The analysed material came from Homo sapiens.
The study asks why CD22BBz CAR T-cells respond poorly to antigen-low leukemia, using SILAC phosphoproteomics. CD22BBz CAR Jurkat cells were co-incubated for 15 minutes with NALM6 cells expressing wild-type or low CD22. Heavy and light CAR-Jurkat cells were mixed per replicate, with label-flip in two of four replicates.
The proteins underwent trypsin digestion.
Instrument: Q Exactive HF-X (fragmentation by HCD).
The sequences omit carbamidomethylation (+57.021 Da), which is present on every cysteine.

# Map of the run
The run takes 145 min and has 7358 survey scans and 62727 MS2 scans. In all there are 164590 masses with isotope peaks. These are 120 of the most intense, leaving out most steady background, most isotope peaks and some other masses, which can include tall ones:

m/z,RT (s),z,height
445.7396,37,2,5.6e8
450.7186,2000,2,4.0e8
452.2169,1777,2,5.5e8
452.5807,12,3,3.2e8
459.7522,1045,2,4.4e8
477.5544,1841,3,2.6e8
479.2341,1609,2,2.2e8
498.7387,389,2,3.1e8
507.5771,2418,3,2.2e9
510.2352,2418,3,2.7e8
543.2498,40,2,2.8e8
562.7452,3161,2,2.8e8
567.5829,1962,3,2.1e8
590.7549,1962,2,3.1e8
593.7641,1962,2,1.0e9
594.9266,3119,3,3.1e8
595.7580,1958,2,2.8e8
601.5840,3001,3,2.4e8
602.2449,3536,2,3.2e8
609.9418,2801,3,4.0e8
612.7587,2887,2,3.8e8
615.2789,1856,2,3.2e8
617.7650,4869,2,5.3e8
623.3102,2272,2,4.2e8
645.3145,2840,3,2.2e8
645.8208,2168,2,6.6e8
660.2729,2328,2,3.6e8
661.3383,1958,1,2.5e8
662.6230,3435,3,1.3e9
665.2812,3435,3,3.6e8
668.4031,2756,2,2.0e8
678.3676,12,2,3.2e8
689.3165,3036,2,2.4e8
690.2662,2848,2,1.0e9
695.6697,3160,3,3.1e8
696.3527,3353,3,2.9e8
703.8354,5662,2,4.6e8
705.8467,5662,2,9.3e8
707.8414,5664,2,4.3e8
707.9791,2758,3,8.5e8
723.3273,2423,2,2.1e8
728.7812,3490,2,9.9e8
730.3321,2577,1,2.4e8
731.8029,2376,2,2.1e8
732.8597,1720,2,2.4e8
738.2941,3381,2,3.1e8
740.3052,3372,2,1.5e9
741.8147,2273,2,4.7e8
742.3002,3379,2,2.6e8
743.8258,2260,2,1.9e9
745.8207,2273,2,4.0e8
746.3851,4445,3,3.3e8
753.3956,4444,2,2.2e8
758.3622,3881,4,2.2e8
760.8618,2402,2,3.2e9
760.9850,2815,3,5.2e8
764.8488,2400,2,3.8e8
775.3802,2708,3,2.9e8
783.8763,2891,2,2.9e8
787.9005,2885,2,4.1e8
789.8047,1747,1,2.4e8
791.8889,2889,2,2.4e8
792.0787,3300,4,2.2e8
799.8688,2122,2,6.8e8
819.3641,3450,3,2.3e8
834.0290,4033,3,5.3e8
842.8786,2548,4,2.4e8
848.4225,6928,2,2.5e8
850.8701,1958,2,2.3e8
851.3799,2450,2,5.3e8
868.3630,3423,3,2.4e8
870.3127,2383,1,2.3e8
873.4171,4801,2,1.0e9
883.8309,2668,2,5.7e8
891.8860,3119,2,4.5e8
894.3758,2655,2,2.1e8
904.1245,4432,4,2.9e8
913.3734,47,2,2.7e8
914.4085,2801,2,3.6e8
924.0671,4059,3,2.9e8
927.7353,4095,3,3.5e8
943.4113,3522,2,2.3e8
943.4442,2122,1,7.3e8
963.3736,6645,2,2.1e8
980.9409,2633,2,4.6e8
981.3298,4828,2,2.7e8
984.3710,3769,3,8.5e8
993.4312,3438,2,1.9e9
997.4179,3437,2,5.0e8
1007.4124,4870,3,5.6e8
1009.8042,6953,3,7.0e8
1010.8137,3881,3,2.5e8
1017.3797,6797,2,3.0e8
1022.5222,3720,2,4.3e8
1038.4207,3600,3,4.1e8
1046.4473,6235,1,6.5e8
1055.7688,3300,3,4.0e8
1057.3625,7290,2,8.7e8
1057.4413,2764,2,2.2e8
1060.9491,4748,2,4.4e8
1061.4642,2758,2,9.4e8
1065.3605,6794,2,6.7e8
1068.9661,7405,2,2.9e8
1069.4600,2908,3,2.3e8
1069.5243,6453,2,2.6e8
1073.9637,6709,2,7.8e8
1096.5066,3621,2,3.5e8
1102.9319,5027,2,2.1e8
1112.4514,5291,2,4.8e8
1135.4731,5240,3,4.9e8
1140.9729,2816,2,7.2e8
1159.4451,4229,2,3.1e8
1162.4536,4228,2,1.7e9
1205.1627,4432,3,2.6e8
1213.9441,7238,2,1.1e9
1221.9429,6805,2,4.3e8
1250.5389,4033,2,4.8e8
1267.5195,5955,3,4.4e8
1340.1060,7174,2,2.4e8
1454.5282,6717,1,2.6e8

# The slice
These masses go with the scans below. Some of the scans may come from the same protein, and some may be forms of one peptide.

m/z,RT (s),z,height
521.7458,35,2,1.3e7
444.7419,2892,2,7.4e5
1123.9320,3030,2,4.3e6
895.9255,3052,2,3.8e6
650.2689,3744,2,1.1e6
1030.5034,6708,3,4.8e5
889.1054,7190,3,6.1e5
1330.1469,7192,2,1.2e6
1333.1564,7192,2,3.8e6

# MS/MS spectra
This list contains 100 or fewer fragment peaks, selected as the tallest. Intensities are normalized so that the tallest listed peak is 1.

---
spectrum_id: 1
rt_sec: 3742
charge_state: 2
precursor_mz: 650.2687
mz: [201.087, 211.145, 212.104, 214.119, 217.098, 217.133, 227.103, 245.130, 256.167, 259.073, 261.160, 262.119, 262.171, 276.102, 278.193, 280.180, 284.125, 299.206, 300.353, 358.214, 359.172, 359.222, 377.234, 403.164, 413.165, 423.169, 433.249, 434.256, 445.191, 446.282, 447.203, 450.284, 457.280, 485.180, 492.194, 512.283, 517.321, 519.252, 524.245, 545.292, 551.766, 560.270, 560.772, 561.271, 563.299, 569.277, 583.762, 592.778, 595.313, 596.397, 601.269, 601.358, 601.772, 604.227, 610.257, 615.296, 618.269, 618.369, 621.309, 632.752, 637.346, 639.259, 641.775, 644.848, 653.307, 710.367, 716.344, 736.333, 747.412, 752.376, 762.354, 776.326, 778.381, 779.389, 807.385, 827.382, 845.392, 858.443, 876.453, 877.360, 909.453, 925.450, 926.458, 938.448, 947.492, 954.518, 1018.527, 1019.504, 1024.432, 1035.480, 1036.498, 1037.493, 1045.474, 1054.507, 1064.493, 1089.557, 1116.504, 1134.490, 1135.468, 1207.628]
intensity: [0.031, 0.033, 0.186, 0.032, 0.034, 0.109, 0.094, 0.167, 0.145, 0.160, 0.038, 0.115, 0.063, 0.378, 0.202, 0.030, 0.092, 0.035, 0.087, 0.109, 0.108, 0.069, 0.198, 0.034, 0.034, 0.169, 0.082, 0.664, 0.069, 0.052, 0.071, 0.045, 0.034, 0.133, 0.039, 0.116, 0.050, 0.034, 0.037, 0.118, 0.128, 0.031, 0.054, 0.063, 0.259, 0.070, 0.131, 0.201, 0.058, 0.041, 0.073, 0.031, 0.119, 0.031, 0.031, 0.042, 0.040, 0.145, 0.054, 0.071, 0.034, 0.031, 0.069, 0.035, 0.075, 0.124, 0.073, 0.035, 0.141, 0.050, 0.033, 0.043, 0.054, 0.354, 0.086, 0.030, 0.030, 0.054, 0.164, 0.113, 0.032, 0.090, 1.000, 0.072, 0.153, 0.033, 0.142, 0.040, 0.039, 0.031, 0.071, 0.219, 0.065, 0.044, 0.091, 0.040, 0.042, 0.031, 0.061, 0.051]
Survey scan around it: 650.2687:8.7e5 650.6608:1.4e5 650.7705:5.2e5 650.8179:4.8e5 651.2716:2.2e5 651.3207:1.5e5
Sequences that fit:
#1 M[Oxidation]QFS[Phospho]FEGPEK[Label:2H(4)]	very high
Peak labels: b2-CH4SO 212.104; PE internal 227.103; b2-NH3 259.073; y2-H2O 262.171; b2 276.102; y2 280.180; EGP internal 284.125; b3-CH4SO 359.172; y3-H2O 359.222; y3 377.234; EGPE internal 413.165; b3 423.169; y4 434.256; b4-H3PO4 492.194; y5-H2O 545.292; y5 563.299; precursor-CH4SO^2 618.269; b5-H3PO4 639.259; y6 710.367; y7-H3PO4 779.389; y7 877.360; y8-H3PO4 926.458; y8 1024.432; y9-H3PO4 1054.507; y9-H2O 1134.490; y9-NH3 1135.468

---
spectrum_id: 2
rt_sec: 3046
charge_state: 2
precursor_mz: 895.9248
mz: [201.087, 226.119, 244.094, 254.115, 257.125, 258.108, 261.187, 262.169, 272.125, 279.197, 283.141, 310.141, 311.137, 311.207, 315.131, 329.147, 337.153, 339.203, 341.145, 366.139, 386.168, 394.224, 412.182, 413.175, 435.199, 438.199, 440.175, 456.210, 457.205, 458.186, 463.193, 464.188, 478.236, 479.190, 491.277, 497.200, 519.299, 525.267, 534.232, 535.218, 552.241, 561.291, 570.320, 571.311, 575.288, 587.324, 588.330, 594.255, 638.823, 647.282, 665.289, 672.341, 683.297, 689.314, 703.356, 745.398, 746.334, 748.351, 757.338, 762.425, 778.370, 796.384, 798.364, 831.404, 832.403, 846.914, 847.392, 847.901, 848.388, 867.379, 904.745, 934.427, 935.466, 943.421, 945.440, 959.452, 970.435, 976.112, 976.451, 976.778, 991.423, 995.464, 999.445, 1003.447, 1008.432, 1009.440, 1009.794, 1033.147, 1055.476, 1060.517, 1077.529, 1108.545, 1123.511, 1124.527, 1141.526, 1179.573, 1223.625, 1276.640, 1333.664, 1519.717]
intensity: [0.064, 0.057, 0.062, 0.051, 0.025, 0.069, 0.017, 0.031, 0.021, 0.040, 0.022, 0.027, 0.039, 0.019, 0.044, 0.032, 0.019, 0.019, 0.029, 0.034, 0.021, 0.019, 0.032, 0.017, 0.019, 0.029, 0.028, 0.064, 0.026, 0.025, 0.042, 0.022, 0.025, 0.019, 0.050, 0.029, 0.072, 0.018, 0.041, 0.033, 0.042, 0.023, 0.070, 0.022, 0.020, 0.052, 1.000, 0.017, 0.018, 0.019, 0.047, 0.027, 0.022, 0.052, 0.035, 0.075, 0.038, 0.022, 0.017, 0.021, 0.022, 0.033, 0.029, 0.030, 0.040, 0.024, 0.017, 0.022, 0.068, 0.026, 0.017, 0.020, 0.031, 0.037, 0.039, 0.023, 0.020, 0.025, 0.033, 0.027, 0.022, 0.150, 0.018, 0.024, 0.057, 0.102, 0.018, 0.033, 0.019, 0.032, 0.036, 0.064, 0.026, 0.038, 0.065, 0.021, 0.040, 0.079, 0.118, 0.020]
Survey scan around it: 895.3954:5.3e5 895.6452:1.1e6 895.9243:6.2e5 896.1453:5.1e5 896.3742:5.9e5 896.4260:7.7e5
Sequences that fit:
#1 EAAGEGPALYEDPPDQK[Label:2H(4)]	very high
Peak labels: b2 201.087; GPA internal 226.119; DQ internal 244.094; b3-H2O 254.115; AGE internal 258.108; y2-H2O 261.187; y2-NH3 262.169; b3 272.125; y2 279.197; DPP internal 310.141; b4-H2O 311.137; AGEG internal 315.131; b4 329.147; GPAL internal 339.203; PDQ internal 341.145; y3 394.224; PPDQ internal 438.199; b5-H2O 440.175; b5 458.186; y4 491.277; b6-H2O 497.200; y5-H2O 570.320; y5 588.330; b7-H2O 594.255; y11^2 638.823; b8-H2O 665.289; b8 683.297; PALYED internal 689.314; y6 703.356; b9-H2O 778.370; b9 796.384; y16^2 831.404; y7 832.403; b10 959.452; y8 995.464; y9 1108.545; y11 1276.640; y12 1333.664; y14 1519.717

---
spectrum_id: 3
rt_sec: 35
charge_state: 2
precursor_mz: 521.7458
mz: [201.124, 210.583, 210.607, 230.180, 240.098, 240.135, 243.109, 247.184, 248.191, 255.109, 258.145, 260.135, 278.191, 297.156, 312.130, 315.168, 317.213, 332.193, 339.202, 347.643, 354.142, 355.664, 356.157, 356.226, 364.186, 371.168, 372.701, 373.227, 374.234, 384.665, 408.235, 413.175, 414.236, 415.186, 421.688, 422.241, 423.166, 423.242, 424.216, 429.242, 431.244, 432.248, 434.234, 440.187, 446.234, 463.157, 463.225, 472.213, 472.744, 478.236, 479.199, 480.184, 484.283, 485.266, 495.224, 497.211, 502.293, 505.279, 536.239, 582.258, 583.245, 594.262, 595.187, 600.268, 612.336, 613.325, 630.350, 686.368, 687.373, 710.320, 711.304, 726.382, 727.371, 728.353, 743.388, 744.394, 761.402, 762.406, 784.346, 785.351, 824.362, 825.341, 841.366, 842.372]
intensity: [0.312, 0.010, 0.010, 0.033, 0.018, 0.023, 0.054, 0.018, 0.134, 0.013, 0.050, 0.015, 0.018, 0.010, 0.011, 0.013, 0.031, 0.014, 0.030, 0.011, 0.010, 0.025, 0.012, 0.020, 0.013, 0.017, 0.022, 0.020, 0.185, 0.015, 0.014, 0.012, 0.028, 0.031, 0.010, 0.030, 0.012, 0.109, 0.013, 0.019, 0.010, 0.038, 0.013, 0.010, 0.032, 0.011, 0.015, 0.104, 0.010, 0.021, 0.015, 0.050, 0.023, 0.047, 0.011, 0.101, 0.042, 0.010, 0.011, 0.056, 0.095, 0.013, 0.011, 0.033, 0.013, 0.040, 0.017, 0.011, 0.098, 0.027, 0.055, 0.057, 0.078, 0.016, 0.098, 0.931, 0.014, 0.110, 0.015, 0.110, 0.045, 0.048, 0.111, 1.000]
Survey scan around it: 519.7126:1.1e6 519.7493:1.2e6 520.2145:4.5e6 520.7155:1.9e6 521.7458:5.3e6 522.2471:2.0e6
Sequences that fit:
#1 SLGGQQGS[Phospho]PK[Label:2H(4)]	very high
Peak labels: b2 201.124; y2-H2O 230.180; b3-H2O 240.135; GGQ internal 243.109; y2 248.191; b3 258.145; b4-H2O 297.156; b4 315.168; y3-H3PO4 317.213; y6-H2O^2 355.664; y6-NH3^2 356.157; GGQQ internal 371.168; y8-H3PO4^2 372.701; y4-H3PO4 374.234; y7-NH3^2 384.665; y8-NH3^2 413.175; y3 415.186; y8^2 421.688; y9-H3PO4^2 429.242; y4 472.213; y9^2 478.236; y5-H3PO4 502.293; y5-H2O 582.258; y5-NH3 583.245; y5 600.268; y6-H3PO4 630.350; y7-H3PO4 687.373; y6-H2O 710.320; y6-NH3 711.304; y8-H3PO4 744.394; y7 785.351; y8-H2O 824.362; y8-NH3 825.341; y8 842.372

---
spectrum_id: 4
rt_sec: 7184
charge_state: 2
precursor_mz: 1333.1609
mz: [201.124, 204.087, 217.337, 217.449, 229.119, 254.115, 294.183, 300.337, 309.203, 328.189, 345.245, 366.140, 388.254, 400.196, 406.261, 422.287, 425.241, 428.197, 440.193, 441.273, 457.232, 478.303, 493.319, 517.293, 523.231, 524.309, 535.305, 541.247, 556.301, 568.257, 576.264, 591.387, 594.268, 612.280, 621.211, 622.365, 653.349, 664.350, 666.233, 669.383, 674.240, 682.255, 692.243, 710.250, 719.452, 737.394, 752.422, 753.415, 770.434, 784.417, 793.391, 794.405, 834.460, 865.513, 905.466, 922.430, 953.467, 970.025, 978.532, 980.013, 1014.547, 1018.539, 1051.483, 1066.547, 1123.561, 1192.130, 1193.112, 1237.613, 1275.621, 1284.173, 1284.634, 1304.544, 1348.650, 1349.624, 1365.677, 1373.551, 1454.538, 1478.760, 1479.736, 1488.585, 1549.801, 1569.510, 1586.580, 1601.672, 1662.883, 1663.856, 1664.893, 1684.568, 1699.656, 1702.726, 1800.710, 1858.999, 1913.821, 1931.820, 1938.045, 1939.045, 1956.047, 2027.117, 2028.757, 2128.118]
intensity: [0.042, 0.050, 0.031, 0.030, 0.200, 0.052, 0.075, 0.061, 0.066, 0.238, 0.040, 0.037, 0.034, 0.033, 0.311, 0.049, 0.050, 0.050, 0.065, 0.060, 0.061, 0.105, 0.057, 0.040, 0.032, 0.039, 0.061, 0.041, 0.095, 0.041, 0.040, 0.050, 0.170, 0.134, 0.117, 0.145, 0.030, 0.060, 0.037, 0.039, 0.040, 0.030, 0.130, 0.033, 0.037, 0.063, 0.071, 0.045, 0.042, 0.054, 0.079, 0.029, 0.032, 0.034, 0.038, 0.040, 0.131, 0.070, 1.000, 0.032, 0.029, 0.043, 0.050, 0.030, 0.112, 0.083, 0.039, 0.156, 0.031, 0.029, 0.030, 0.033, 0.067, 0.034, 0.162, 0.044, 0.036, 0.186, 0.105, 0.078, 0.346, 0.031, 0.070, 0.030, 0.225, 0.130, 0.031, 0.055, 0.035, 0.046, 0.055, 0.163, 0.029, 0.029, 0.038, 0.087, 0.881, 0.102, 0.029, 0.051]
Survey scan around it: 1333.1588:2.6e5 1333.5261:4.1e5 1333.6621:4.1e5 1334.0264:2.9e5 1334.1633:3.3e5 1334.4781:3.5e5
Sequences that fit:
#1 S[Phospho]PSWTAPPVIALQNGLSEDEALQR[Label:13C(6)]	low
#2 SPS[Phospho]WTAPPVIALQNGLSEDEALQR[Label:13C(6)]	low
The doubt is over which residue is modified.
Peak labels (first sequence): LS internal 201.124; b3-H3PO4 254.115; PPV internal 294.183; y2 309.203; y3 422.287; b4-H3PO4 440.193; PPVIA internal 478.303; y4 493.319; b5-H3PO4 541.247; PPVIAL internal 591.387; b6-H3PO4 612.280; b5-H2O 621.211; y5 622.365; b6-H2O 692.243; b6 710.250; y6 737.394; b9-H3PO4 905.466; y8 953.467; y18-NH3^2 970.025; y18^2 978.532; b10-H3PO4 1018.539; y9 1066.547; y10 1123.561; y22-H2O^2 1192.130; y11 1237.613; precursor-H3PO4^2 1284.173; y12-NH3 1348.650; y12 1365.677; y13 1478.760; y14 1549.801; y15 1662.883; y17 1858.999; y18-H2O 1938.045; y18-NH3 1939.045; y18 1956.047; y19 2027.117; y20 2128.118

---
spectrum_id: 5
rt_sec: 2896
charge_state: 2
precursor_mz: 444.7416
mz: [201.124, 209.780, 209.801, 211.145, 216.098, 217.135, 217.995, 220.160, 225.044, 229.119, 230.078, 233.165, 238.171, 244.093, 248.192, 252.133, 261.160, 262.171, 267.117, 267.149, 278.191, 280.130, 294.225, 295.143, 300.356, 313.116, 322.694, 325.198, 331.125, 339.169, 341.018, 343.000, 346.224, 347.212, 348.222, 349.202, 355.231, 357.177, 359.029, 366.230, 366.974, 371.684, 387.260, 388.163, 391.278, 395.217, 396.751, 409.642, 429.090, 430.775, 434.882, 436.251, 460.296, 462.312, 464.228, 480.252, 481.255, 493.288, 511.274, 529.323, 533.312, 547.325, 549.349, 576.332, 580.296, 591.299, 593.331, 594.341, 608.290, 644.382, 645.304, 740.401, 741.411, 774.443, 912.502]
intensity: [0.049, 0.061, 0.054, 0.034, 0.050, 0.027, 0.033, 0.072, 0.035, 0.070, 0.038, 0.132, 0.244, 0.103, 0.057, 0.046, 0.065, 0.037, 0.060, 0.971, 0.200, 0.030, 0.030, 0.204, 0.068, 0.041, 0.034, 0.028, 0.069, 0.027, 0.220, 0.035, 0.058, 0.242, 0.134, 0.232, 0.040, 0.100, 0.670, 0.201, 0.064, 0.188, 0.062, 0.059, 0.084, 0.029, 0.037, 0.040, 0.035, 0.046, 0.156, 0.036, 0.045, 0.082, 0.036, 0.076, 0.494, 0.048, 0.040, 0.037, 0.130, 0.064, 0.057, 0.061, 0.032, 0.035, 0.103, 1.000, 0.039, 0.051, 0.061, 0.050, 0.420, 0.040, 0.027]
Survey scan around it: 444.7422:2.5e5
Sequences that fit:
#1 FFIDQSK[Label:2H(4)]	very high
Peak labels: ID-CO internal 201.124; QS internal 216.098; y2-H2O 220.160; ID internal 229.119; FI-CO internal 233.165; y2 238.171; DQ internal 244.093; FI internal 261.160; a2 267.149; b2 295.143; DQS-H2O internal 313.116; DQS internal 331.125; y3-H2O 348.222; y3-NH3 349.202; IDQ internal 357.177; y3 366.230; y4-NH3 464.228; y4 481.255; y5-H2O 576.332; y5 594.341; y6 741.411

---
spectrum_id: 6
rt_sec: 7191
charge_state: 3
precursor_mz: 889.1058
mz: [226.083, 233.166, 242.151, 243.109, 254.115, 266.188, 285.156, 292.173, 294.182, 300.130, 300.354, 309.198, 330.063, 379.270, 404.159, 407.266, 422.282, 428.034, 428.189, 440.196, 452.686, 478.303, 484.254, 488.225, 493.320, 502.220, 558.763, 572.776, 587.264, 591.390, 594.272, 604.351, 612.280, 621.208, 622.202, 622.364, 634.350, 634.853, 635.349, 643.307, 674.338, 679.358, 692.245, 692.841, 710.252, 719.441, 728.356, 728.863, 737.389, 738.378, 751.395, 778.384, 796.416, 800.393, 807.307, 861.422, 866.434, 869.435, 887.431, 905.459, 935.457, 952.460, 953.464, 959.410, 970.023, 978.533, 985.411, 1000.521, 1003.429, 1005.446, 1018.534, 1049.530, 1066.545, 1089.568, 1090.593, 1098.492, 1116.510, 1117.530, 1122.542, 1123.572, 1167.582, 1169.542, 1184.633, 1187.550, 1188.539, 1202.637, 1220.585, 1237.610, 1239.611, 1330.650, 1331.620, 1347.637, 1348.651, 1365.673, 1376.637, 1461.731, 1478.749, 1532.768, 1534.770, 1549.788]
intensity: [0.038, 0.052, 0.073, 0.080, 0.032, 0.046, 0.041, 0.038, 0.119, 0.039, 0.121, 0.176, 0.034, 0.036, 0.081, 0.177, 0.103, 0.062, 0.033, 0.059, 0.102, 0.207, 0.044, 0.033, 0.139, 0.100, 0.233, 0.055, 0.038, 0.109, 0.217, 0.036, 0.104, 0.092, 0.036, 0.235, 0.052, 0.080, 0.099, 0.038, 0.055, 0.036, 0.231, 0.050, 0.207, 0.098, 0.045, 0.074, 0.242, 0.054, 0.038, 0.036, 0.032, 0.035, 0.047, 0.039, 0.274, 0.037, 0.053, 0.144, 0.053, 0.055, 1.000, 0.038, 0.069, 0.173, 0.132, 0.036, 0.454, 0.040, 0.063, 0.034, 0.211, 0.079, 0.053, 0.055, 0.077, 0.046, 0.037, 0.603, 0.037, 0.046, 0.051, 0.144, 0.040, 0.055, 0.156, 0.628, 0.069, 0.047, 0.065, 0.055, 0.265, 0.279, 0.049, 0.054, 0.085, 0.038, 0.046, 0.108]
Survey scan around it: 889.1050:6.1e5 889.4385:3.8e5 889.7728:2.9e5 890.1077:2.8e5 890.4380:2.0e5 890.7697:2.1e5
Sequences that fit:
#1 S[Phospho]PSWTAPPVIALQNGLSEDEALQR[Label:13C(6)]	moderate
#2 SPS[Phospho]WTAPPVIALQNGLSEDEALQR[Label:13C(6)]	very low
The doubt is over which residue is modified.
Peak labels (first sequence): LQ internal 242.151; QN internal 243.109; b3-H3PO4 254.115; NGL internal 285.156; y2-NH3 292.173; PPV internal 294.182; QNG internal 300.130; y2 309.198; PPVI internal 407.266; y3 422.282; b4-H3PO4 440.196; PPVIA internal 478.303; y4 493.320; PPVIAL internal 591.390; y5-H2O 604.351; b6-H3PO4 612.280; b5-H2O 621.208; y5 622.364; y12-H2O^2 674.338; b6-H2O 692.245; b6 710.252; y6 737.389; b7 807.307; y7 866.434; b9-H3PO4 905.459; y8-H2O 935.457; y8 953.464; y18-NH3^2 970.023; y18^2 978.533; b9-H2O 985.411; b9 1003.429; b10-H3PO4 1018.534; y9-NH3 1049.530; y9 1066.545; b11-H3PO4 1089.568; b10-H2O 1098.492; b10 1116.510; y10 1123.572; b11-H2O 1169.542; b11 1187.550; y11-NH3 1220.585; y11 1237.610; y12-NH3 1348.651; y12 1365.673; y13-NH3 1461.731; y13 1478.749; y14-NH3 1532.768; y14 1549.788

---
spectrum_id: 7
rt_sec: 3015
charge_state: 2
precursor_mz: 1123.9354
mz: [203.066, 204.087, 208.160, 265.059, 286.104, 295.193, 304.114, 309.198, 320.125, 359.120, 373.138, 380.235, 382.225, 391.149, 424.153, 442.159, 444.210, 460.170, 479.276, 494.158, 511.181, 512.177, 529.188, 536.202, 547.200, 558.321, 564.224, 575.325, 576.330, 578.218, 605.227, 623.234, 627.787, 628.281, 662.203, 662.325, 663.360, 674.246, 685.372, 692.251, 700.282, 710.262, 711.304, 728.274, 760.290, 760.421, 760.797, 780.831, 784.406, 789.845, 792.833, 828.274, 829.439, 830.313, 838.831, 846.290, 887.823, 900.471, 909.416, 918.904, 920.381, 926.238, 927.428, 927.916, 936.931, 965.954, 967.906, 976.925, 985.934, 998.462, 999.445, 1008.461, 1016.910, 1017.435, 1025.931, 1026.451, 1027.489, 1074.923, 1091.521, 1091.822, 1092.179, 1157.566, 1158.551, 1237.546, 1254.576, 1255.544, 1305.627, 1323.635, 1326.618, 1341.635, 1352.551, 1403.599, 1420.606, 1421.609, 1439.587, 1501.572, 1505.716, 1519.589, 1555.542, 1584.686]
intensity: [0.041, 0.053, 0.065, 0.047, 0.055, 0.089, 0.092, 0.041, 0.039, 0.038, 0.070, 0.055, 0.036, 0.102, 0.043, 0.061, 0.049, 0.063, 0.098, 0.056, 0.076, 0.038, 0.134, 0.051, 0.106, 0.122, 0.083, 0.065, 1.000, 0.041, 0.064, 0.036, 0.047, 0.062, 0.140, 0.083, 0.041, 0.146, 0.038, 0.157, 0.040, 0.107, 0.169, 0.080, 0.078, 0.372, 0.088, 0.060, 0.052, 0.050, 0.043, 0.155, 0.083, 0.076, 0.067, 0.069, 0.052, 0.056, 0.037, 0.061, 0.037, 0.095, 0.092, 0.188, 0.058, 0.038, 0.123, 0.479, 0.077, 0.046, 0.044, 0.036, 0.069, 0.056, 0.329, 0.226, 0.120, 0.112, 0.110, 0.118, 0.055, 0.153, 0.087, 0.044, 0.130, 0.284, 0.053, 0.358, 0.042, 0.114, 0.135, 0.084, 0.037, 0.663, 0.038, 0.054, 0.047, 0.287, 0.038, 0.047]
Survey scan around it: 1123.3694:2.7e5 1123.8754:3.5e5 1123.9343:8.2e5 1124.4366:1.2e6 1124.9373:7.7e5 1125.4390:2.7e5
Sequences that fit:
#1 STDSSSYPS[Phospho]PCAS[Phospho]PSPPSSGK[Label:2H(4)]	very high
Peak labels: DS internal 203.066; y2 208.160; PS[Phospho] internal 265.059; b3-H2O 286.104; y3 295.193; b3 304.114; b4-H2O 373.138; y4 382.225; b4 391.149; b5-H2O 460.170; y5 479.276; b6-H2O 547.200; y6-H2O 558.321; y6 576.330; y12^2 628.281; y7 663.360; a7 700.282; b7-H2O 710.262; y14-H3PO4^2 711.304; b7 728.274; y14^2 760.290; y8 760.421; y14^2 isotope 760.797; y15-H3PO4^2 792.833; y9-H3PO4 829.439; y10-H3PO4 900.471; y9-H2O 909.416; y9 927.428; y10 998.462; precursor-H3PO4^2 1074.923; y12-H3PO4 1157.566; y12-H2O 1237.546; y12 1255.544; y14-H3PO4 1421.609; y14-H2O 1501.572; y14 1519.589; y15-H3PO4 1584.686

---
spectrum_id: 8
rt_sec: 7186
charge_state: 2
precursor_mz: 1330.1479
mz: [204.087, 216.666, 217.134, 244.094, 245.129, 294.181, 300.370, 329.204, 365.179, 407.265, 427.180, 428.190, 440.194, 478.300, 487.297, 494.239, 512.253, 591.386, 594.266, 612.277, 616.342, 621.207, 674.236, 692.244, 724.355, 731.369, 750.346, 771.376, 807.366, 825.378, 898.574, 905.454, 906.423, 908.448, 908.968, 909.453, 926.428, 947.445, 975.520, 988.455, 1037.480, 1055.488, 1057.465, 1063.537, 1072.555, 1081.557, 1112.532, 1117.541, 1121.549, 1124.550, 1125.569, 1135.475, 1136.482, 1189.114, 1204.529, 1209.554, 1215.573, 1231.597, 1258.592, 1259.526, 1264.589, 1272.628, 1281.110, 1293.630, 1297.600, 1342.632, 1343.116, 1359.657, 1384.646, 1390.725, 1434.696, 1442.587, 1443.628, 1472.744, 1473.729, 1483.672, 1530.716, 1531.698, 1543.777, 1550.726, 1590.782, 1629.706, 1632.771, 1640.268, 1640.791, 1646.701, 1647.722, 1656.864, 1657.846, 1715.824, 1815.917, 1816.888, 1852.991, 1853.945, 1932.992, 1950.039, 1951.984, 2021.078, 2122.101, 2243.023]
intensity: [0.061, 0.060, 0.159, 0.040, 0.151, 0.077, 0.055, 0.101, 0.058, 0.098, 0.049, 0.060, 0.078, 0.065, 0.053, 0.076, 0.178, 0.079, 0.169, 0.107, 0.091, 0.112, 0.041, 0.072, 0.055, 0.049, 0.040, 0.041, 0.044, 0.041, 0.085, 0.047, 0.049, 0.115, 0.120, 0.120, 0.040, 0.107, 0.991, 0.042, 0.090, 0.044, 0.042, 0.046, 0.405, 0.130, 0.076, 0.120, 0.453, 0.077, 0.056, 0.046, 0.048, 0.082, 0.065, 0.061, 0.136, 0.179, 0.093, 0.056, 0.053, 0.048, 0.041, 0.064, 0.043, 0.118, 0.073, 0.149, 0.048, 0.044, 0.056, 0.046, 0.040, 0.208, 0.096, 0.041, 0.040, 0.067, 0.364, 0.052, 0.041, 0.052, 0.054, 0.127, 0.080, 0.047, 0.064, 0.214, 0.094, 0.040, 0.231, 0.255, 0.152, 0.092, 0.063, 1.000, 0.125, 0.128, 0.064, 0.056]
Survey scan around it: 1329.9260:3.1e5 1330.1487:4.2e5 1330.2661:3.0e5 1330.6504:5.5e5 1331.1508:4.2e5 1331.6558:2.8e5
Sequences that fit:
#1 S[Phospho]PSWTAPPVIALQNGLSEDEALQR	moderate
#2 SPS[Phospho]WTAPPVIALQNGLSEDEALQR	very low
The doubt is over which residue is modified.
Peak labels (first sequence): PPV internal 294.181; PPVI internal 407.265; b4-H3PO4 440.194; y4 487.297; PPVIAL internal 591.386; b6-H3PO4 612.277; y5 616.342; b5-H2O 621.207; b6-H2O 692.244; y6 731.369; b9-H3PO4 905.454; y8 947.445; y18^2 975.520; y10 1117.541; y22-H2O^2 1189.114; y11 1231.597; y12-NH3 1342.632; y12 1359.657; y13 1472.744; y14 1543.777; y15 1656.864; y17 1852.991; y18-NH3 1932.992; y18 1950.039; y19 2021.078; y20 2122.101

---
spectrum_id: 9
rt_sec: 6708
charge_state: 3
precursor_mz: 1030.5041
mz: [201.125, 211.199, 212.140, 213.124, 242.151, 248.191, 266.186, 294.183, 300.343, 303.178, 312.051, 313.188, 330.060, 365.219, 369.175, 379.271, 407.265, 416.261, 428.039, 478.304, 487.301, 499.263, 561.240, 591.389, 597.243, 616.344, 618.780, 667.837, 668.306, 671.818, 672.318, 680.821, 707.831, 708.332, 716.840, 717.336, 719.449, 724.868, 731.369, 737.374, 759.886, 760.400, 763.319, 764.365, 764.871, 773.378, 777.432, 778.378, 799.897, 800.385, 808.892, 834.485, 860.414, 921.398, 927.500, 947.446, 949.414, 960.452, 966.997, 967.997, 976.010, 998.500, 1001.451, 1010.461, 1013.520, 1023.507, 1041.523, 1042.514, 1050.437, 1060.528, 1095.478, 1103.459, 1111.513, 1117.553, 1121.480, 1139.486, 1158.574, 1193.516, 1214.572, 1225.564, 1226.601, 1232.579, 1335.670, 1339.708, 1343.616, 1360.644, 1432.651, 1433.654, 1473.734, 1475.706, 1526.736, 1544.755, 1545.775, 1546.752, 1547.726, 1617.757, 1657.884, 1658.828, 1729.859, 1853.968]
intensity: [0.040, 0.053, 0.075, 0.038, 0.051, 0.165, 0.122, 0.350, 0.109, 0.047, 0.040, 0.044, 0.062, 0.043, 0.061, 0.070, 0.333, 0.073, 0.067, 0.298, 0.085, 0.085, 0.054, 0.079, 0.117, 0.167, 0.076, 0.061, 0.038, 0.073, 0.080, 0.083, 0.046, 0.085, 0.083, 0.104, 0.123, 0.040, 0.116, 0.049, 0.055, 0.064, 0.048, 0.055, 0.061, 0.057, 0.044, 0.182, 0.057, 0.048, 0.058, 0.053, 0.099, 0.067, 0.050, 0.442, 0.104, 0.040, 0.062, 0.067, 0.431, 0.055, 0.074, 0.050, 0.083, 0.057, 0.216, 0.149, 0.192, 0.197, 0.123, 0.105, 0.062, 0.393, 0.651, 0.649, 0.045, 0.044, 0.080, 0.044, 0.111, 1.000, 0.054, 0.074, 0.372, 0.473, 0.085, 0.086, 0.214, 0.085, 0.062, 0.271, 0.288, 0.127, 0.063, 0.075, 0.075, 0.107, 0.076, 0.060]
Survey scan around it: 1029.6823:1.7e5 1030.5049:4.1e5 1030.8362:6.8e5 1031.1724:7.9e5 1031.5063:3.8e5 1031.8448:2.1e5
Sequences that fit:
#1 AT[Phospho]TRSPSWTAPPVIALQN[Deamidated]GLSEDEALQR	high
Peak labels: LS internal 201.125; LQ internal 242.151; PPV internal 294.183; y2 303.178; ALQ internal 313.188; APPV internal 365.219; PPVI internal 407.265; y3 416.261; PPVIA internal 478.304; y4 487.301; b5-H3PO4 499.263; b10-H2O^2 561.240; PPVIAL internal 591.389; b5 597.243; y5 616.344; b11^2 618.780; b13-H3PO4^2 667.837; y12-H2O^2 671.818; y12-NH3^2 672.318; y12^2 680.821; b13-H2O^2 707.831; b13-NH3^2 708.332; b13^2 716.840; b13^2 isotope 717.336; y6 731.369; y13^2 737.374; b7-H2O 763.319; b14-H2O^2 764.365; b14-NH3^2 764.871; b14^2 773.378; b15-H2O^2 799.897; b15-NH3^2 800.385; b15^2 808.892; y7 860.414; y17^2 927.500; y8 947.446; y18-H2O^2 966.997; y18^2 976.010; b10-H3PO4 1041.523; y9-H2O 1042.514; b9-H2O 1050.437; y9 1060.528; y10 1117.553; b10-H2O 1121.480; b10 1139.486; y11-H2O 1214.572; y11 1232.579; y12-NH3 1343.616; y12 1360.644; b13 1432.651; b13 isotope 1433.654; y13 1473.734; y14-H2O 1526.736; y14 1544.755; b14 1545.775; b16 1729.859; y17 1853.968

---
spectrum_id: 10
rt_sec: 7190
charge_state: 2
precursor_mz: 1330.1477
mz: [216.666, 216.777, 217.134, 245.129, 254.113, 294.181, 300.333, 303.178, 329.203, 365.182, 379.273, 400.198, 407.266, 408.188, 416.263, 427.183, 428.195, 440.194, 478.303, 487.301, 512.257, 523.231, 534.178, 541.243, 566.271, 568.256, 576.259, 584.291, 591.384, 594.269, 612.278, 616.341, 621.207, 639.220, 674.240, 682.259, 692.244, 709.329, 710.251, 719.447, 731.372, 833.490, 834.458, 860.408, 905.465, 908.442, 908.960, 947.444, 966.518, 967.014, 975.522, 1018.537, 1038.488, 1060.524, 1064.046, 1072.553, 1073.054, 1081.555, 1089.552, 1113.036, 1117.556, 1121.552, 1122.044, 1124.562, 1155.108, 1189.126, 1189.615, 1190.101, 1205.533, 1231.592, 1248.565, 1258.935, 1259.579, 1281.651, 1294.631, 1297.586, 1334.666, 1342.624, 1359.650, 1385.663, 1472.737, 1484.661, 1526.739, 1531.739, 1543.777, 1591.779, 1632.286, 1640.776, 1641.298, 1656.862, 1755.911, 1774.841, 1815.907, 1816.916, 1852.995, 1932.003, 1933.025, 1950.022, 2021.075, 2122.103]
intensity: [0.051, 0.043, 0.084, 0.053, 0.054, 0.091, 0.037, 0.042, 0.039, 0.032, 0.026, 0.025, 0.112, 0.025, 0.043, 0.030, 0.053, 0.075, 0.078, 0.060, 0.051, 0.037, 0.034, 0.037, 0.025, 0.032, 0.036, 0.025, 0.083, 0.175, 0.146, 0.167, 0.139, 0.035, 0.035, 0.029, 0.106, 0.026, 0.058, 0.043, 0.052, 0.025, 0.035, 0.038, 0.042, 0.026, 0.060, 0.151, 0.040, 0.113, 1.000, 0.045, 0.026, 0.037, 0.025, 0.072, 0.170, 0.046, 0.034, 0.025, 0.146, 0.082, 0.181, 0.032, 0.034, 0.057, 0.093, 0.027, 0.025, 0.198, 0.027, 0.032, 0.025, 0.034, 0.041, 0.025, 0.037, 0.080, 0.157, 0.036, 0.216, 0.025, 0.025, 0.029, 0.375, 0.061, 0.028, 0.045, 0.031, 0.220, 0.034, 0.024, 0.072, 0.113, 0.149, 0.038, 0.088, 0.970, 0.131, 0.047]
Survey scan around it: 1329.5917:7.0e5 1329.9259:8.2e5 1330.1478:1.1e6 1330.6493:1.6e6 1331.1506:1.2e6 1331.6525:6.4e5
Against scan 9, this peptide measures about 430.21 Da lighter. Recurring here: scan 9's y3, y4, y5, y6, y7, y8, y9 and y10.
Sequences that fit:
#1 S[Phospho]PSWTAPPVIALQNGLSEDEALQR	low
#2 SPS[Phospho]WTAPPVIALQNGLSEDEALQR	low
The doubt is over which residue is modified.
Peak labels (first sequence): b3-H3PO4 254.113; PPV internal 294.181; y2 303.178; PPVI internal 407.266; y3 416.263; b4-H3PO4 440.194; PPVIA internal 478.303; y4 487.301; b5-H3PO4 541.243; PPVIAL internal 591.384; b6-H3PO4 612.278; y5 616.341; b5-H2O 621.207; b5 639.220; a6 682.259; b6-H2O 692.244; b7-H3PO4 709.329; b6 710.251; y6 731.372; y7 860.408; b9-H3PO4 905.465; y8 947.444; y18-H2O^2 966.518; y18-NH3^2 967.014; y18^2 975.522; b10-H3PO4 1018.537; y9 1060.524; y10 1117.556; y22-H2O^2 1189.126; y22-NH3^2 1189.615; y11 1231.592; y12-NH3 1342.624; y12 1359.650; y13 1472.737; y14-NH3 1526.739; y14 1543.777; y15 1656.862; y16 1755.911; y17 1852.995; y18-H2O 1932.003; y18-NH3 1933.025; y18 1950.022; y19 2021.075; y20 2122.103

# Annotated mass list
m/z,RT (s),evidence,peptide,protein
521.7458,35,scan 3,SLGGQQGS[Phospho]PK[Label:2H(4)],IQSEC1
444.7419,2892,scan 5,FFIDQSK[Label:2H(4)],TRAP1
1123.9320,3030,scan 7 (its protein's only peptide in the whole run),STDSSSYPS[Phospho]PCAS[Phospho]PSPPSSGK[Label:2H(4)],YTHDC2 (rests on one peptide)
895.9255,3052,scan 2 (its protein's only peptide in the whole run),EAAGEGPALYEDPPDQK[Label:2H(4)],APEX1 (rests on one peptide)
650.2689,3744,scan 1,M[Oxidation]QFS[Phospho]FEGPEK[Label:2H(4)],IQSEC1
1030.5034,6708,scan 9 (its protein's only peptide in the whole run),AT[Phospho]TRSPSWTAPPVIALQN[Deamidated]GLSEDEALQR,ZFAND2B (rests on one peptide)
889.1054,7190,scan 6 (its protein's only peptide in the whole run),S[Phospho]PSWTAPPVIALQNGLSEDEALQR[Label:13C(6)] (site uncertain),ZFAND2B (rests on one peptide)
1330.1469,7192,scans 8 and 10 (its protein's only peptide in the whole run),S[Phospho]PSWTAPPVIALQNGLSEDEALQR (site uncertain),ZFAND2B (rests on one peptide)
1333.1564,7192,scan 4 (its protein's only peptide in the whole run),S[Phospho]PSWTAPPVIALQNGLSEDEALQR[Label:13C(6)] (site uncertain),ZFAND2B (rests on one peptide)

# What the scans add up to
- Scans 1 and 3: 2 peptides of IQ motif and SEC7 domain-containing protein 1 (IQSEC1, Q6DN90). These scans cover residues 177-186 and 410-419 of its 963 residues.
- Scans 4, 6, 8, 9 and 10: 2 peptides of AN1-type zinc finger protein 2B (ZFAND2B, Q8WV99). These scans cover residues 177-204 of its 257 residues.